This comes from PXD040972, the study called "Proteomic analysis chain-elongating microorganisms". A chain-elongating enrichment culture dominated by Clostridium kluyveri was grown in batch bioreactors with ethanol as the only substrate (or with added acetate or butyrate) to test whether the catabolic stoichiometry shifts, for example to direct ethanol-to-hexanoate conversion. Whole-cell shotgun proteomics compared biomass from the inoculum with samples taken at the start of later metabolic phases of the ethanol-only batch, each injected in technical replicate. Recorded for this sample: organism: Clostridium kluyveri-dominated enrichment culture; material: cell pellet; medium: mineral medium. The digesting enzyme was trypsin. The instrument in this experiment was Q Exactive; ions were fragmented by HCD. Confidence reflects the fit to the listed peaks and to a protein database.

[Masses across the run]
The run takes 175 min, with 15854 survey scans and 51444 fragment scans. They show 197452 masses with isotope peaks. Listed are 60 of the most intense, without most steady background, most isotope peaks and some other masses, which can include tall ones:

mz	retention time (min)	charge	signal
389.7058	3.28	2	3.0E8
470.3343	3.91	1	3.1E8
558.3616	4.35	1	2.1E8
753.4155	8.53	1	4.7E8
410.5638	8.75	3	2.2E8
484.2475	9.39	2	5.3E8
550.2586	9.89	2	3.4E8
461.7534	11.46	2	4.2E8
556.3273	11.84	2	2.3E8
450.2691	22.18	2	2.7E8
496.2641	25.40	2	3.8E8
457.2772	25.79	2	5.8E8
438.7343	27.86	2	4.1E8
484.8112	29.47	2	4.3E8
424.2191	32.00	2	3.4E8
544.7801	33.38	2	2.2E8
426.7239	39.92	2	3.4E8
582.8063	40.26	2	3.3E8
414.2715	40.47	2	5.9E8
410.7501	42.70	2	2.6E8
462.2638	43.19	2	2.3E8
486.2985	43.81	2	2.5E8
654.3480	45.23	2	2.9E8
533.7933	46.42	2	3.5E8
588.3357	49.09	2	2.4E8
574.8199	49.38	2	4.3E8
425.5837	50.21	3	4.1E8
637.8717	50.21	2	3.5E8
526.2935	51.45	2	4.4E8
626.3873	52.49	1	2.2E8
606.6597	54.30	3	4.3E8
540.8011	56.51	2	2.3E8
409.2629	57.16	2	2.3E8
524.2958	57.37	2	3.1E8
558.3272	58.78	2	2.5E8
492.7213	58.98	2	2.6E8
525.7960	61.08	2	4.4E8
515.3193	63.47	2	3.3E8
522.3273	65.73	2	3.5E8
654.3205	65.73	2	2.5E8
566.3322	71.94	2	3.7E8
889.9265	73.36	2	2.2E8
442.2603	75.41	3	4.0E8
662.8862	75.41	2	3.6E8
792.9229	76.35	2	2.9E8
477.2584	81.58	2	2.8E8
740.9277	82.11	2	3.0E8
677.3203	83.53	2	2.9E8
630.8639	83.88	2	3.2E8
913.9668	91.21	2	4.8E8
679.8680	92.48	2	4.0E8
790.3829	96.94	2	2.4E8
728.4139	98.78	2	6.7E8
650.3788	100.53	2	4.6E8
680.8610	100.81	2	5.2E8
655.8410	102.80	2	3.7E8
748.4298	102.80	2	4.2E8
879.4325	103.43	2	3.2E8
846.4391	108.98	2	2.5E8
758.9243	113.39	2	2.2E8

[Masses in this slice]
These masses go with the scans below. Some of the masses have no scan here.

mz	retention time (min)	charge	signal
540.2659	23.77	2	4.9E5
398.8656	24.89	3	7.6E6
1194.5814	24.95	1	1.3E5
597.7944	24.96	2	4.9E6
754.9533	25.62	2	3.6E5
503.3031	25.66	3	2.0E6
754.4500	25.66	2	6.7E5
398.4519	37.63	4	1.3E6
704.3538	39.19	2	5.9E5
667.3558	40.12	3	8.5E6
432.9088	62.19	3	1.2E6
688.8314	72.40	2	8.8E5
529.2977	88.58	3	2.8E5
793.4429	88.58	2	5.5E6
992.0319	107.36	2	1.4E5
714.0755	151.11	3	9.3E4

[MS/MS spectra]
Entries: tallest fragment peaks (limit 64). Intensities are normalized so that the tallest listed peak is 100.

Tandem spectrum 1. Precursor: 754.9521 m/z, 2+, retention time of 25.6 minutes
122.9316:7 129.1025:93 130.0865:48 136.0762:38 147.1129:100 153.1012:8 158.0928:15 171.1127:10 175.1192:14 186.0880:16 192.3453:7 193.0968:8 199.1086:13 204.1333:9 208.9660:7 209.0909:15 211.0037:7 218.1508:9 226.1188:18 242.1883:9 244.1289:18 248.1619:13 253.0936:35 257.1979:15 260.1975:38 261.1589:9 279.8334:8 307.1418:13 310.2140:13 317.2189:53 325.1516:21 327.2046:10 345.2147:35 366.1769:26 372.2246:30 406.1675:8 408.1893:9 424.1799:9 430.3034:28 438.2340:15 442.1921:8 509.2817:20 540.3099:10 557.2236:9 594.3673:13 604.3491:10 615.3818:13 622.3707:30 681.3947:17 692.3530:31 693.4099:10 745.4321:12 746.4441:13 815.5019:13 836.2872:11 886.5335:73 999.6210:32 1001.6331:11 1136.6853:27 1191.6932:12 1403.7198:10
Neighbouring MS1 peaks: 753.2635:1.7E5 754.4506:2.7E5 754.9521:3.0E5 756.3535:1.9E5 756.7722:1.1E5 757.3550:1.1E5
Proposed sequence: KKDHIATVNALGLK via the M+1 peak [firm, 99%]
Peak assignments:
122.9316 7 ?
129.1025 93 y1-H2O
130.0865 48 y1-NH3
136.0762 38 ?
147.1129 100 y1
153.1012 8 ?
158.0928 15 internal NA-CO
171.1127 10 internal LG
175.1192 14 ?
186.0880 16 internal NA
192.3453 7 ?
193.0968 8 ?
199.1086 13 ?
204.1333 9 ?
208.9660 7 ?
209.0909 15 ?
211.0037 7 ?
218.1508 9 ?
226.1188 18 ?
242.1883 9 y2-H2O
244.1289 18 internal KD
248.1619 13 ?
253.0936 35 internal DH
257.1979 15 b2
260.1975 38 y2
261.1589 9 ?
279.8334 8 ?
307.1418 13 ?
310.2140 13 ?
317.2189 53 y3
325.1516 21 ?
327.2046 10 ?
345.2147 35 ?
366.1769 26 internal DHI
372.2246 30 b3
406.1675 8 ?
408.1893 9 ?
424.1799 9 ?
430.3034 28 y4
438.2340 15 ?
442.1921 8 ?
509.2817 20 b4
540.3099 10 ?
557.2236 9 ?
594.3673 13 ?
604.3491 10 b5-H2O
615.3818 13 y6
622.3707 30 b5
681.3947 17 b13 2+
692.3530 31 ?
693.4099 10 b6
745.4321 12 ?
746.4441 13 ?
815.5019 13 y8
836.2872 11 ?
886.5335 73 y9
999.6210 32 y10
1001.6331 11 ?
1136.6853 27 y11
1191.6932 12 b11
1403.7198 10 ?

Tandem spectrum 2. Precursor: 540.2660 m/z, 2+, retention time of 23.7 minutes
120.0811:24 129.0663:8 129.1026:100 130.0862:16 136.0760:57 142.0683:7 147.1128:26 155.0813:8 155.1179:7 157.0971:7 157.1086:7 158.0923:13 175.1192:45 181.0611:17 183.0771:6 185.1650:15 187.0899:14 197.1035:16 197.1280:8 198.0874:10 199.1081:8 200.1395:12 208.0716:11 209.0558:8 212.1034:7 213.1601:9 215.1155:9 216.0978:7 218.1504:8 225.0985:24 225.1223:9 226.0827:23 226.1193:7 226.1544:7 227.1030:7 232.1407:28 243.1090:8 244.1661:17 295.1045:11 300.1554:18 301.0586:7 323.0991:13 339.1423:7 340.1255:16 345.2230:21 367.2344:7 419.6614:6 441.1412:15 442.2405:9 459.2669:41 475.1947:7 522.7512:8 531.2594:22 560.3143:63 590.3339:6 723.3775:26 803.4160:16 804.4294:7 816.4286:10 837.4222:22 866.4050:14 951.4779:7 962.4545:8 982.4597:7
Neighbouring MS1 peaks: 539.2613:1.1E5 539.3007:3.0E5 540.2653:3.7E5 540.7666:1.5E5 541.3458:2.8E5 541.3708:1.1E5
Proposed sequence: QNNYTNLGR [firm, 99%]
Peak assignments:
120.0811 24 ?
129.0663 8 ?
129.1026 100 ?
130.0862 16 ?
136.0760 57 Imm-Y
142.0683 7 ?
147.1128 26 ?
155.0813 8 ?
155.1179 7 ?
157.0971 7 ?
157.1086 7 y1-H2O
158.0923 13 y1-NH3
175.1192 45 y1
181.0611 17 ?
183.0771 6 ?
185.1650 15 ?
187.0899 14 ?
197.1035 16 ?
197.1280 8 ?
198.0874 10 internal TN-H2O
199.1081 8 ?
200.1395 12 ?
208.0716 11 ?
209.0558 8 ?
212.1034 7 ?
213.1601 9 ?
215.1155 9 a2
216.0978 7 internal TN
218.1504 8 ?
225.0985 24 b2-H2O
225.1223 9 ?
226.0827 23 b2-NH3
226.1193 7 ?
226.1544 7 ?
227.1030 7 ?
232.1407 28 y2
243.1090 8 b2
244.1661 17 ?
295.1045 11 ?
300.1554 18 ?
301.0586 7 ?
323.0991 13 ?
339.1423 7 b3-H2O
340.1255 16 b3-NH3
345.2230 21 y3
367.2344 7 ?
419.6614 6 ?
441.1412 15 ?
442.2405 9 y4-NH3
459.2669 41 y4
475.1947 7 ?
522.7512 8 ?
531.2594 22 prec-H2O 2+
560.3143 63 y5
590.3339 6 ?
723.3775 26 y6
803.4160 16 ?
804.4294 7 ?
816.4286 10 ?
837.4222 22 y7
866.4050 14 ?
951.4779 7 ?
962.4545 8 ?
982.4597 7 ?

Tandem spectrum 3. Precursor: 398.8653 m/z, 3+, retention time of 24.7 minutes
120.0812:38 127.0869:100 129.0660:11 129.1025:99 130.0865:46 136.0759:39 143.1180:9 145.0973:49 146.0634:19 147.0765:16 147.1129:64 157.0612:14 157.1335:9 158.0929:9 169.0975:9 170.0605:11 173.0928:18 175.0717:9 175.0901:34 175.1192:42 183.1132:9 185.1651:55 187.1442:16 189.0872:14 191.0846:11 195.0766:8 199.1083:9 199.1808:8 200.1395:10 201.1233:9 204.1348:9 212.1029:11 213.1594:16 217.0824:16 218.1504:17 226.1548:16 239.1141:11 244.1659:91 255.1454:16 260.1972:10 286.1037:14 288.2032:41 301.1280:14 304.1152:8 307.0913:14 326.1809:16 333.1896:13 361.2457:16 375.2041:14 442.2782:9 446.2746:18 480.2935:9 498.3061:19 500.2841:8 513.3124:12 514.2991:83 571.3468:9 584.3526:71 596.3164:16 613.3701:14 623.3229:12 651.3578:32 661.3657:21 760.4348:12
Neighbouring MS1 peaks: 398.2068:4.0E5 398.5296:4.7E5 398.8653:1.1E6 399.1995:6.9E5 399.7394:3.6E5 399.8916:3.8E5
Proposed sequence: MSSEVYHTLK [firm, 99%]
Peak assignments:
120.0812 38 ?
127.0869 100 ?
129.0660 11 ?
129.1025 99 y1-H2O
130.0865 46 y1-NH3
136.0759 39 Imm-Y
143.1180 9 ?
145.0973 49 ?
146.0634 19 ?
147.0765 16 ?
147.1129 64 y1
157.0612 14 ?
157.1335 9 ?
158.0929 9 ?
169.0975 9 ?
170.0605 11 ?
173.0928 18 ?
175.0717 9 ?
175.0901 34 ?
175.1192 42 ?
183.1132 9 ?
185.1651 55 ?
187.1442 16 ?
189.0872 14 ?
191.0846 11 a2
195.0766 8 ?
199.1083 9 ?
199.1808 8 ?
200.1395 10 ?
201.1233 9 ?
204.1348 9 ?
212.1029 11 ?
213.1594 16 ?
217.0824 16 ?
218.1504 17 ?
226.1548 16 ?
239.1141 11 ?
244.1659 91 ?
255.1454 16 ?
260.1972 10 y2
286.1037 14 ?
288.2032 41 ?
301.1280 14 ?
304.1152 8 ?
307.0913 14 ?
326.1809 16 ?
333.1896 13 ?
361.2457 16 y3
375.2041 14 ?
442.2782 9 ?
446.2746 18 ?
480.2935 9 y4-H2O
498.3061 19 y4
500.2841 8 ?
513.3124 12 ?
514.2991 83 ?
571.3468 9 ?
584.3526 71 ?
596.3164 16 ?
613.3701 14 ?
623.3229 12 ?
651.3578 32 ?
661.3657 21 y5
760.4348 12 y6

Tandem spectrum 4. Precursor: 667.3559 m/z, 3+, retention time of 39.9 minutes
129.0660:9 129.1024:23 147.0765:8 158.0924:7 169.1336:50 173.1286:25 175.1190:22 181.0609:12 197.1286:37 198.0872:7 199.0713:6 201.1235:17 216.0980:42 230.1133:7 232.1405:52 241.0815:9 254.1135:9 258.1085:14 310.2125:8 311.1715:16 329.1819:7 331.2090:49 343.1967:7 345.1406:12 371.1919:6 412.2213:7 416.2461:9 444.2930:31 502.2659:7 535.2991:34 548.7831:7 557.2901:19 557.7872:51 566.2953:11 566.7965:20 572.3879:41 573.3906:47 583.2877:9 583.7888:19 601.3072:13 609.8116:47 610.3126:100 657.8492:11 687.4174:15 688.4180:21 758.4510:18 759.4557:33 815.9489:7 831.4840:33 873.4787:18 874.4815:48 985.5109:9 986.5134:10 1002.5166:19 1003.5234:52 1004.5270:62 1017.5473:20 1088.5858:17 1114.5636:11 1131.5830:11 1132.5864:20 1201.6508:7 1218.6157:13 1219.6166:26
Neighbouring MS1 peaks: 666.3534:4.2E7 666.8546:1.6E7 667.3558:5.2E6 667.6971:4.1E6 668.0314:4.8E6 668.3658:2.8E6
Proposed sequence: TLKVNEAQEKPRSGGGGGGR via the M+2 peak [tentative, 45%]
Peak assignments:
129.0660 9 ?
129.1024 23 ?
147.0765 8 ?
158.0924 7 y1-NH3
169.1336 50 ?
173.1286 25 ?
175.1190 22 y1
181.0609 12 ?
197.1286 37 b2-H2O
198.0872 7 ?
199.0713 6 ?
201.1235 17 ?
216.0980 42 ?
230.1133 7 ?
232.1405 52 y2
241.0815 9 ?
254.1135 9 ?
258.1085 14 ?
310.2125 8 ?
311.1715 16 ?
329.1819 7 ?
331.2090 49 ?
343.1967 7 b6 2+
345.1406 12 ?
371.1919 6 ?
412.2213 7 ?
416.2461 9 ?
444.2930 31 ?
502.2659 7 ?
535.2991 34 ?
548.7831 7 y12-H2O 2+
557.2901 19 ?
557.7872 51 y12 2+
566.2953 11 ?
566.7965 20 ?
572.3879 41 ?
573.3906 47 ?
583.2877 9 ?
583.7888 19 ?
601.3072 13 ?
609.8116 47 ?
610.3126 100 ?
657.8492 11 ?
687.4174 15 ?
688.4180 21 ?
758.4510 18 ?
759.4557 33 ?
815.9489 7 ?
831.4840 33 ?
873.4787 18 ?
874.4815 48 ?
985.5109 9 y11
986.5134 10 y11 isotope
1002.5166 19 ?
1003.5234 52 ?
1004.5270 62 ?
1017.5473 20 ?
1088.5858 17 ?
1114.5636 11 y12
1131.5830 11 ?
1132.5864 20 ?
1201.6508 7 ?
1218.6157 13 ?
1219.6166 26 ?

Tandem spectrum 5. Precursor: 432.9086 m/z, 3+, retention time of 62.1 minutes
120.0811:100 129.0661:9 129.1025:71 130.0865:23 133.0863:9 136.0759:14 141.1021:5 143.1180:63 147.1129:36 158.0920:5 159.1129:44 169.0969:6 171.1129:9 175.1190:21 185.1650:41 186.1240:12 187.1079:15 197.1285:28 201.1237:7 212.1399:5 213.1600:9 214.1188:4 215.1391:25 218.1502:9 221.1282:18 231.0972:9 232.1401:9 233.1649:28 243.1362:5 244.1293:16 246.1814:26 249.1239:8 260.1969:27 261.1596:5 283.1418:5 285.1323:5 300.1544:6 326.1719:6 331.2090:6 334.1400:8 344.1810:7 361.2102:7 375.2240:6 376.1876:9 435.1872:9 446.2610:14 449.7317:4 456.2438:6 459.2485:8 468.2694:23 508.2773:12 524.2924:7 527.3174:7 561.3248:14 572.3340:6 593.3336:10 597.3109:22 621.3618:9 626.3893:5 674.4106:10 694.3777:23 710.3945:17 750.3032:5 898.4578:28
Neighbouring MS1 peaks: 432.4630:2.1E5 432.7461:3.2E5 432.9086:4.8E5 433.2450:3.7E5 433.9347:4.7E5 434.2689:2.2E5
Proposed sequence: IVSVGMIEHVGR [firm, 99%]
Peak assignments:
120.0811 100 ?
129.0661 9 ?
129.1025 71 ?
130.0865 23 ?
133.0863 9 ?
136.0759 14 ?
141.1021 5 ?
143.1180 63 ?
147.1129 36 ?
158.0920 5 y1-NH3
159.1129 44 ?
169.0969 6 ?
171.1129 9 ?
175.1190 21 y1
185.1650 41 a2
186.1240 12 ?
187.1079 15 ?
197.1285 28 ?
201.1237 7 ?
212.1399 5 ?
213.1600 9 b2
214.1188 4 ?
215.1391 25 ?
218.1502 9 ?
221.1282 18 ?
231.0972 9 ?
232.1401 9 y2
233.1649 28 ?
243.1362 5 ?
244.1293 16 ?
246.1814 26 ?
249.1239 8 ?
260.1969 27 ?
261.1596 5 ?
283.1418 5 ?
285.1323 5 ?
300.1544 6 ?
326.1719 6 ?
331.2090 6 y3
334.1400 8 ?
344.1810 7 ?
361.2102 7 ?
375.2240 6 ?
376.1876 9 ?
435.1872 9 ?
446.2610 14 ?
449.7317 4 y8 2+
456.2438 6 ?
459.2485 8 ?
468.2694 23 y4
508.2773 12 ?
524.2924 7 ?
527.3174 7 ?
561.3248 14 ?
572.3340 6 ?
593.3336 10 ?
597.3109 22 y5
621.3618 9 ?
626.3893 5 ?
674.4106 10 ?
694.3777 23 ?
710.3945 17 y6
750.3032 5 ?
898.4578 28 y8

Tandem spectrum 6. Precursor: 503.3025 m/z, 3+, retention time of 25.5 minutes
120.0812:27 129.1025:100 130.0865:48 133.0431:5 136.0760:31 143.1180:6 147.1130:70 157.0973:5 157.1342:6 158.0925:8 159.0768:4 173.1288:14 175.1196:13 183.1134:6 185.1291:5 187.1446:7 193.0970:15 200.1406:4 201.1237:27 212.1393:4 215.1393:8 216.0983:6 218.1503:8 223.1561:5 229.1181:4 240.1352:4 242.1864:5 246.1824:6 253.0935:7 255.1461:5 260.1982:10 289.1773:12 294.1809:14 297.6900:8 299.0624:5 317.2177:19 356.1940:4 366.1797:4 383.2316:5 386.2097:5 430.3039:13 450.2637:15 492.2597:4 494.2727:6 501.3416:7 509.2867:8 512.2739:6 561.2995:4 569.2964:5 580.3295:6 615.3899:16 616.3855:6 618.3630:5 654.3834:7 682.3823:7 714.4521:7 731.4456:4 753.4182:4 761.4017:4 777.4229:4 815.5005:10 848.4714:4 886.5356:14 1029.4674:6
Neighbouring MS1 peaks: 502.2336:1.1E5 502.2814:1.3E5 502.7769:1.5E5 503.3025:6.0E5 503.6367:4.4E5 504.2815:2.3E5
Proposed sequence: KKDHIATVNALGLK [firm, 99%]
Peak assignments:
120.0812 27 ?
129.1025 100 b2 2+
130.0865 48 y1-NH3
133.0431 5 ?
136.0760 31 ?
143.1180 6 ?
147.1130 70 y1
157.0973 5 ?
157.1342 6 internal IA-CO
158.0925 8 ?
159.0768 4 ?
173.1288 14 internal TV-CO
175.1196 13 ?
183.1134 6 internal TV-H2O
185.1291 5 internal IA
187.1446 7 ?
193.0970 15 ?
200.1406 4 ?
201.1237 27 internal TV
212.1393 4 ?
215.1393 8 ?
216.0983 6 ?
218.1503 8 ?
223.1561 5 ?
229.1181 4 ?
240.1352 4 ?
242.1864 5 y2-H2O
246.1824 6 ?
253.0935 7 internal DH
255.1461 5 b4 2+
260.1982 10 y2
289.1773 12 ?
294.1809 14 ?
297.6900 8 ?
299.0624 5 ?
317.2177 19 y3
356.1940 4 internal NALG
366.1797 4 internal DHI
383.2316 5 ?
386.2097 5 ?
430.3039 13 y4
450.2637 15 ?
492.2597 4 b4-NH3
494.2727 6 internal KDHI
501.3416 7 y5
509.2867 8 b4
512.2739 6 ?
561.2995 4 ?
569.2964 5 ?
580.3295 6 ?
615.3899 16 y6
616.3855 6 ?
618.3630 5 ?
654.3834 7 ?
682.3823 7 ?
714.4521 7 y7
731.4456 4 ?
753.4182 4 ?
761.4017 4 ?
777.4229 4 b7-NH3
815.5005 10 y8
848.4714 4 ?
886.5356 14 y9
1029.4674 6 ?

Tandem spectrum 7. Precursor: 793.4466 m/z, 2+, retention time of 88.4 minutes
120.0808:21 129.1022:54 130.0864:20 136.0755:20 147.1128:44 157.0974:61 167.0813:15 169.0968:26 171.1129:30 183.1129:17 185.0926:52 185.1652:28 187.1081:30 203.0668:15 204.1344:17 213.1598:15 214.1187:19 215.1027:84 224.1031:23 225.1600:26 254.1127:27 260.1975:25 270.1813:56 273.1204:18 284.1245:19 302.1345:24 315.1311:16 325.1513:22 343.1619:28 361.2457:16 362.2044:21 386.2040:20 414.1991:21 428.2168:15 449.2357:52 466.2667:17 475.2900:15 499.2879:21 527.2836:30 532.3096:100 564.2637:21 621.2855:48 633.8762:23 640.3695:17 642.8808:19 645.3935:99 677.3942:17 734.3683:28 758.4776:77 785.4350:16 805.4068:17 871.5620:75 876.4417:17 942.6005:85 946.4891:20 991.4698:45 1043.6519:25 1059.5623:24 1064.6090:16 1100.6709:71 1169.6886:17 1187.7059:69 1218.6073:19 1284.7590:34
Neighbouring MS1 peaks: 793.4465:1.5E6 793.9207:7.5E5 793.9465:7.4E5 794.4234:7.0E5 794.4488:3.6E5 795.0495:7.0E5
Proposed sequence: VDSPSGTALLLGNTIK [firm, 99%]
Peak assignments:
120.0808 21 ?
129.1022 54 y1-H2O
130.0864 20 y1-NH3
136.0755 20 ?
147.1128 44 y1
157.0974 61 internal SP-CO
167.0813 15 internal SP-H2O
169.0968 26 ?
171.1129 30 internal LG
183.1129 17 ?
185.0926 52 internal SP
185.1652 28 ?
187.1081 30 a2
203.0668 15 internal DS
204.1344 17 ?
213.1598 15 ?
214.1187 19 ?
215.1027 84 b2
224.1031 23 ?
225.1600 26 ?
254.1127 27 ?
260.1975 25 y2
270.1813 56 ?
273.1204 18 internal GNT
284.1245 19 b3-H2O
302.1345 24 b3
315.1311 16 ?
325.1513 22 ?
343.1619 28 internal PSGT
361.2457 16 y3
362.2044 21 ?
386.2040 20 internal LGNT
414.1991 21 internal PSGTA
428.2168 15 ?
449.2357 52 ?
466.2667 17 ?
475.2900 15 y4
499.2879 21 ?
527.2836 30 internal PSGTAL
532.3096 100 y5
564.2637 21 ?
621.2855 48 ?
633.8762 23 y13-H2O 2+
640.3695 17 ?
642.8808 19 y13 2+
645.3935 99 y6
677.3942 17 y14-H2O 2+
734.3683 28 ?
758.4776 77 y7
785.4350 16 ?
805.4068 17 ?
871.5620 75 y8
876.4417 17 ?
942.6005 85 y9
946.4891 20 ?
991.4698 45 ?
1043.6519 25 y10
1059.5623 24 ?
1064.6090 16 ?
1100.6709 71 y11
1169.6886 17 y12-H2O
1187.7059 69 y12
1218.6073 19 ?
1284.7590 34 y13

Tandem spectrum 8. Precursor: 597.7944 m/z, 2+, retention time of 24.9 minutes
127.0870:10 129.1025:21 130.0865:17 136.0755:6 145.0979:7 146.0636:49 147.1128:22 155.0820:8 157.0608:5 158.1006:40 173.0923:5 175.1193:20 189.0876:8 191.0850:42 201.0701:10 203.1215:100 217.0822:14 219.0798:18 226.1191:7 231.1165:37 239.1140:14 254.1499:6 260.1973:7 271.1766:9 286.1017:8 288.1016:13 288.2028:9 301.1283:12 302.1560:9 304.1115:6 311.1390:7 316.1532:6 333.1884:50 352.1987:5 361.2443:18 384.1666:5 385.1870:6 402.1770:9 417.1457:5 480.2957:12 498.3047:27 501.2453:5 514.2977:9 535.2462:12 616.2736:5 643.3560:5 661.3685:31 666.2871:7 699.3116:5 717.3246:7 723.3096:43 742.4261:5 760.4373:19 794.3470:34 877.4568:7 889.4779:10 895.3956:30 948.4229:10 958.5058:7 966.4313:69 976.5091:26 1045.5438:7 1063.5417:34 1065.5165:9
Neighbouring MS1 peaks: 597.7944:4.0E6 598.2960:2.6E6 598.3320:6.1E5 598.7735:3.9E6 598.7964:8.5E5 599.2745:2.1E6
Same neutral mass as scan 3, in a different charge state and at about the same time. Shared peaks include scan 3's y1, y2, y3, y4, y5 and y6.
Proposed sequence: MSSEVYHTLK [firm, 99%]
Peak assignments:
127.0870 10 ?
129.1025 21 y1-H2O
130.0865 17 y1-NH3
136.0755 6 Imm-Y
145.0979 7 ?
146.0636 49 ?
147.1128 22 y1
155.0820 8 ?
157.0608 5 ?
158.1006 40 ?
173.0923 5 ?
175.1193 20 ?
189.0876 8 ?
191.0850 42 a2
201.0701 10 b2-H2O
203.1215 100 ?
217.0822 14 ?
219.0798 18 b2
226.1191 7 ?
231.1165 37 ?
239.1140 14 ?
254.1499 6 ?
260.1973 7 y2
271.1766 9 ?
286.1017 8 internal SSE-H2O
288.1016 13 b3-H2O
288.2028 9 ?
301.1283 12 ?
302.1560 9 ?
304.1115 6 internal SSE
311.1390 7 ?
316.1532 6 internal SEV
333.1884 50 ?
352.1987 5 internal HTL
361.2443 18 y3
384.1666 5 internal YHT-H2O
385.1870 6 ?
402.1770 9 internal YHT
417.1457 5 b4-H2O
480.2957 12 y4-H2O
498.3047 27 y4
501.2453 5 internal VYHT
514.2977 9 ?
535.2462 12 ?
616.2736 5 ?
643.3560 5 y5-H2O
661.3685 31 y5
666.2871 7 ?
699.3116 5 ?
717.3246 7 ?
723.3096 43 ?
742.4261 5 y6-H2O
760.4373 19 y6
794.3470 34 ?
877.4568 7 ?
889.4779 10 y7
895.3956 30 ?
948.4229 10 ?
958.5058 7 y8-H2O
966.4313 69 ?
976.5091 26 y8
1045.5438 7 ?
1063.5417 34 y9
1065.5165 9 ?

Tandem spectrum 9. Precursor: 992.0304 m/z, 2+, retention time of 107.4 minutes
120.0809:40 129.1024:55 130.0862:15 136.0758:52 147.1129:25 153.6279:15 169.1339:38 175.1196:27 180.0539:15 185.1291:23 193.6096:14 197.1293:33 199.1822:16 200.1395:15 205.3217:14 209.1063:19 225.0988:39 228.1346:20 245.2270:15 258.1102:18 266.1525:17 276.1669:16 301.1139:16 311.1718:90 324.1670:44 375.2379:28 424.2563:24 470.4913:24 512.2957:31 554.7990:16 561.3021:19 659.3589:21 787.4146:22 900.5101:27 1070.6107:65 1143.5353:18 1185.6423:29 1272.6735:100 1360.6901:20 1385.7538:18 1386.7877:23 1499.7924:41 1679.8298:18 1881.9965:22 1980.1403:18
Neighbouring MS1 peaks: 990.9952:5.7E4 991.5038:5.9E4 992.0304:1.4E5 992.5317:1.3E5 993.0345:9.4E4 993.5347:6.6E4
Proposed sequence: VGMPVNLSDGLLQFHVTR [firm, 99%]
Peak assignments:
120.0809 40 Imm-F
129.1024 55 a2
130.0862 15 ?
136.0758 52 ?
147.1129 25 ?
153.6279 15 ?
169.1339 38 internal PV-CO
175.1196 27 y1
180.0539 15 ?
185.1291 23 ?
193.6096 14 ?
197.1293 33 internal PV
199.1822 16 ?
200.1395 15 internal NL-CO
205.3217 14 ?
209.1063 19 ?
225.0988 39 ?
228.1346 20 internal NL
245.2270 15 ?
258.1102 18 ?
266.1525 17 ?
276.1669 16 y2
301.1139 16 ?
311.1718 90 internal PVN
324.1670 44 ?
375.2379 28 y3
424.2563 24 internal PVNL
470.4913 24 ?
512.2957 31 y4
554.7990 16 ?
561.3021 19 ?
659.3589 21 y5
787.4146 22 y6
900.5101 27 y7
1070.6107 65 y9
1143.5353 18 ?
1185.6423 29 y10
1272.6735 100 y11
1360.6901 20 ?
1385.7538 18 y12
1386.7877 23 ?
1499.7924 41 y13
1679.8298 18 ?
1881.9965 22 ?
1980.1403 18 ?

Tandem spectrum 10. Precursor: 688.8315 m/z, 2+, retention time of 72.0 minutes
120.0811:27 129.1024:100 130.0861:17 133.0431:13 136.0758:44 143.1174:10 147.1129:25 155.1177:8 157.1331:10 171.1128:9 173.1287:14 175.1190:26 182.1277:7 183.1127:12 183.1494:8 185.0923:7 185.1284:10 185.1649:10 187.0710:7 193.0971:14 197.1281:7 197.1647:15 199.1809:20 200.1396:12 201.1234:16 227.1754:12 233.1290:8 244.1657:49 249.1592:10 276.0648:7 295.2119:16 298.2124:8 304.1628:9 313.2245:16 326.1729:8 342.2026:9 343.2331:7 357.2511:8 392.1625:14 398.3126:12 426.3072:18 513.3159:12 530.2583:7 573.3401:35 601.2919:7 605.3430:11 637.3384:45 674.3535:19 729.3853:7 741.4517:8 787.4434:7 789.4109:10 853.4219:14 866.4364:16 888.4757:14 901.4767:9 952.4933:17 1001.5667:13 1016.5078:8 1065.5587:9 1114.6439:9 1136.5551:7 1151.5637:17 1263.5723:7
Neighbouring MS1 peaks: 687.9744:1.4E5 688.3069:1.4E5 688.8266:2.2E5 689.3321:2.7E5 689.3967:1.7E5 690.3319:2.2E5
Proposed sequence: ISC[Carbamidomethyl]DNLGMELPK [firm, 99%]
Peak assignments:
120.0811 27 ?
129.1024 100 y1-H2O
130.0861 17 y1-NH3
133.0431 13 Imm-C(cam)
136.0758 44 ?
143.1174 10 ?
147.1129 25 y1
155.1177 8 ?
157.1331 10 ?
171.1128 9 ?
173.1287 14 a2
175.1190 26 ?
182.1277 7 ?
183.1127 12 b2-H2O
183.1494 8 ?
185.0923 7 ?
185.1284 10 ?
185.1649 10 ?
187.0710 7 ?
193.0971 14 ?
197.1281 7 ?
197.1647 15 ?
199.1809 20 ?
200.1396 12 ?
201.1234 16 b2
227.1754 12 ?
233.1290 8 ?
244.1657 49 y2
249.1592 10 ?
276.0648 7 ?
295.2119 16 ?
298.2124 8 ?
304.1628 9 ?
313.2245 16 ?
326.1729 8 ?
342.2026 9 ?
343.2331 7 ?
357.2511 8 y3
392.1625 14 ?
398.3126 12 ?
426.3072 18 ?
513.3159 12 ?
530.2583 7 ?
573.3401 35 ?
601.2919 7 ?
605.3430 11 ?
637.3384 45 ?
674.3535 19 y6
729.3853 7 ?
741.4517 8 ?
787.4434 7 y7
789.4109 10 ?
853.4219 14 ?
866.4364 16 ?
888.4757 14 ?
901.4767 9 y8
952.4933 17 ?
1001.5667 13 ?
1016.5078 8 y9
1065.5587 9 ?
1114.6439 9 ?
1136.5551 7 ?
1151.5637 17 ?
1263.5723 7 y11
Likely also present: KALIVTDPFM[Oxidation]VK (2+, m/z 689.39): 200.1396 is b2, 313.2245 is b3, 426.3072 is b4, 637.3384 is y5, 741.4517 is b7, 1065.5587 is y9

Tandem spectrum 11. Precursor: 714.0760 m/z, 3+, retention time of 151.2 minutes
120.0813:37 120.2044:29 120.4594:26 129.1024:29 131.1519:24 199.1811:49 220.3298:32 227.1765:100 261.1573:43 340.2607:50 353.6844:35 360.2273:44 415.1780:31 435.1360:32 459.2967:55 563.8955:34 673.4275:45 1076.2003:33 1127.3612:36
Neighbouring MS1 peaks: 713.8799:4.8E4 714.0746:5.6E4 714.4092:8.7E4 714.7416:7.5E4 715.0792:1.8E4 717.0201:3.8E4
Proposed sequence: LLIIAEDVEGEALTTLVVNK [good, 90%]
Peak assignments:
120.0813 37 ?
120.2044 29 ?
120.4594 26 ?
129.1024 29 y1-H2O
131.1519 24 ?
199.1811 49 a2
220.3298 32 ?
227.1765 100 b2
261.1573 43 y2
340.2607 50 b3
353.6844 35 ?
360.2273 44 y3
415.1780 31 ?
435.1360 32 ?
459.2967 55 y4
563.8955 34 ?
673.4275 45 y6
1076.2003 33 ?
1127.3612 36 ?

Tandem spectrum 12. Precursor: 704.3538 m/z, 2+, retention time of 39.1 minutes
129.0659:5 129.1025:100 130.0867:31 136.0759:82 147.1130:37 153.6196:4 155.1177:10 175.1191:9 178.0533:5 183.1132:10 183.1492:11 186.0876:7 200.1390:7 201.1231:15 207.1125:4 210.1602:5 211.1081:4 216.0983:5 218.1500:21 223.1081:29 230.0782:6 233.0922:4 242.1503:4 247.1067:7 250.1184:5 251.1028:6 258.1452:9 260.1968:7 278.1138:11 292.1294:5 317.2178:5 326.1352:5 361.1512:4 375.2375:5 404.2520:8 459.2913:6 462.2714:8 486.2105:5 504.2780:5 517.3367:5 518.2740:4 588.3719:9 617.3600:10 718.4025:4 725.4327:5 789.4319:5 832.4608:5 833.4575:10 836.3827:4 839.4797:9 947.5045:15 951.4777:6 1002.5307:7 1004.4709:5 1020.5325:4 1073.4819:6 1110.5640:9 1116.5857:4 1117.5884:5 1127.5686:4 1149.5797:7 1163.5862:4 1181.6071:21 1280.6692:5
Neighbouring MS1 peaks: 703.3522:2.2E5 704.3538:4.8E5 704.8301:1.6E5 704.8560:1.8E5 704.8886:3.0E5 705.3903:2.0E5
Proposed sequence: GAYNYNHALSVAK [firm, 99%]
Peak assignments:
129.0659 5 b2
129.1025 100 y1-H2O
130.0867 31 y1-NH3
136.0759 82 Imm-Y
147.1130 37 y1
153.6196 4 ?
155.1177 10 ?
175.1191 9 ?
178.0533 5 ?
183.1132 10 ?
183.1492 11 ?
186.0876 7 ?
200.1390 7 y2-H2O
201.1231 15 y2-NH3
207.1125 4 ?
210.1602 5 ?
211.1081 4 ?
216.0983 5 ?
218.1500 21 y2
223.1081 29 ?
230.0782 6 ?
233.0922 4 ?
242.1503 4 ?
247.1067 7 ?
250.1184 5 ?
251.1028 6 ?
258.1452 9 internal SVA
260.1968 7 ?
278.1138 11 ?
292.1294 5 b3
317.2178 5 y3
326.1352 5 ?
361.1512 4 ?
375.2375 5 ?
404.2520 8 y4
459.2913 6 ?
462.2714 8 ?
486.2105 5 internal YNHA
504.2780 5 ?
517.3367 5 y5
518.2740 4 ?
588.3719 9 y6
617.3600 10 ?
718.4025 4 ?
725.4327 5 y7
789.4319 5 ?
832.4608 5 ?
833.4575 10 ?
836.3827 4 ?
839.4797 9 y8
947.5045 15 ?
951.4777 6 ?
1002.5307 7 y9
1004.4709 5 b9
1020.5325 4 ?
1073.4819 6 b10-H2O
1110.5640 9 ?
1116.5857 4 y10
1117.5884 5 y10 isotope
1127.5686 4 ?
1149.5797 7 ?
1163.5862 4 ?
1181.6071 21 ?
1280.6692 5 ?

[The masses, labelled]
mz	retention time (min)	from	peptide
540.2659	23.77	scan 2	QNNYTNLGR
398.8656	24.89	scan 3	MSSEVYHTLK
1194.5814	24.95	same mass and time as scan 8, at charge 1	MSSEVYHTLK
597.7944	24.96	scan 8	MSSEVYHTLK
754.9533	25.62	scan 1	KKDHIATVNALGLK via the M+1 peak
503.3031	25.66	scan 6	KKDHIATVNALGLK
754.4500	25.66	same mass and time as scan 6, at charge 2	KKDHIATVNALGLK
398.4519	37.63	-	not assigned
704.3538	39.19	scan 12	GAYNYNHALSVAK
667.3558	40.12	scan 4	TLKVNEAQEKPRSGGGGGGR via the M+2 peak (only a guess)
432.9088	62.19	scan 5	IVSVGMIEHVGR
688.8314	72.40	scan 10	ISC[Carbamidomethyl]DNLGMELPK
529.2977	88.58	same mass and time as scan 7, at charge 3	VDSPSGTALLLGNTIK
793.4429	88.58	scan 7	VDSPSGTALLLGNTIK
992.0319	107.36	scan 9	VGMPVNLSDGLLQFHVTR
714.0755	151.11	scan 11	LLIIAEDVEGEALTTLVVNK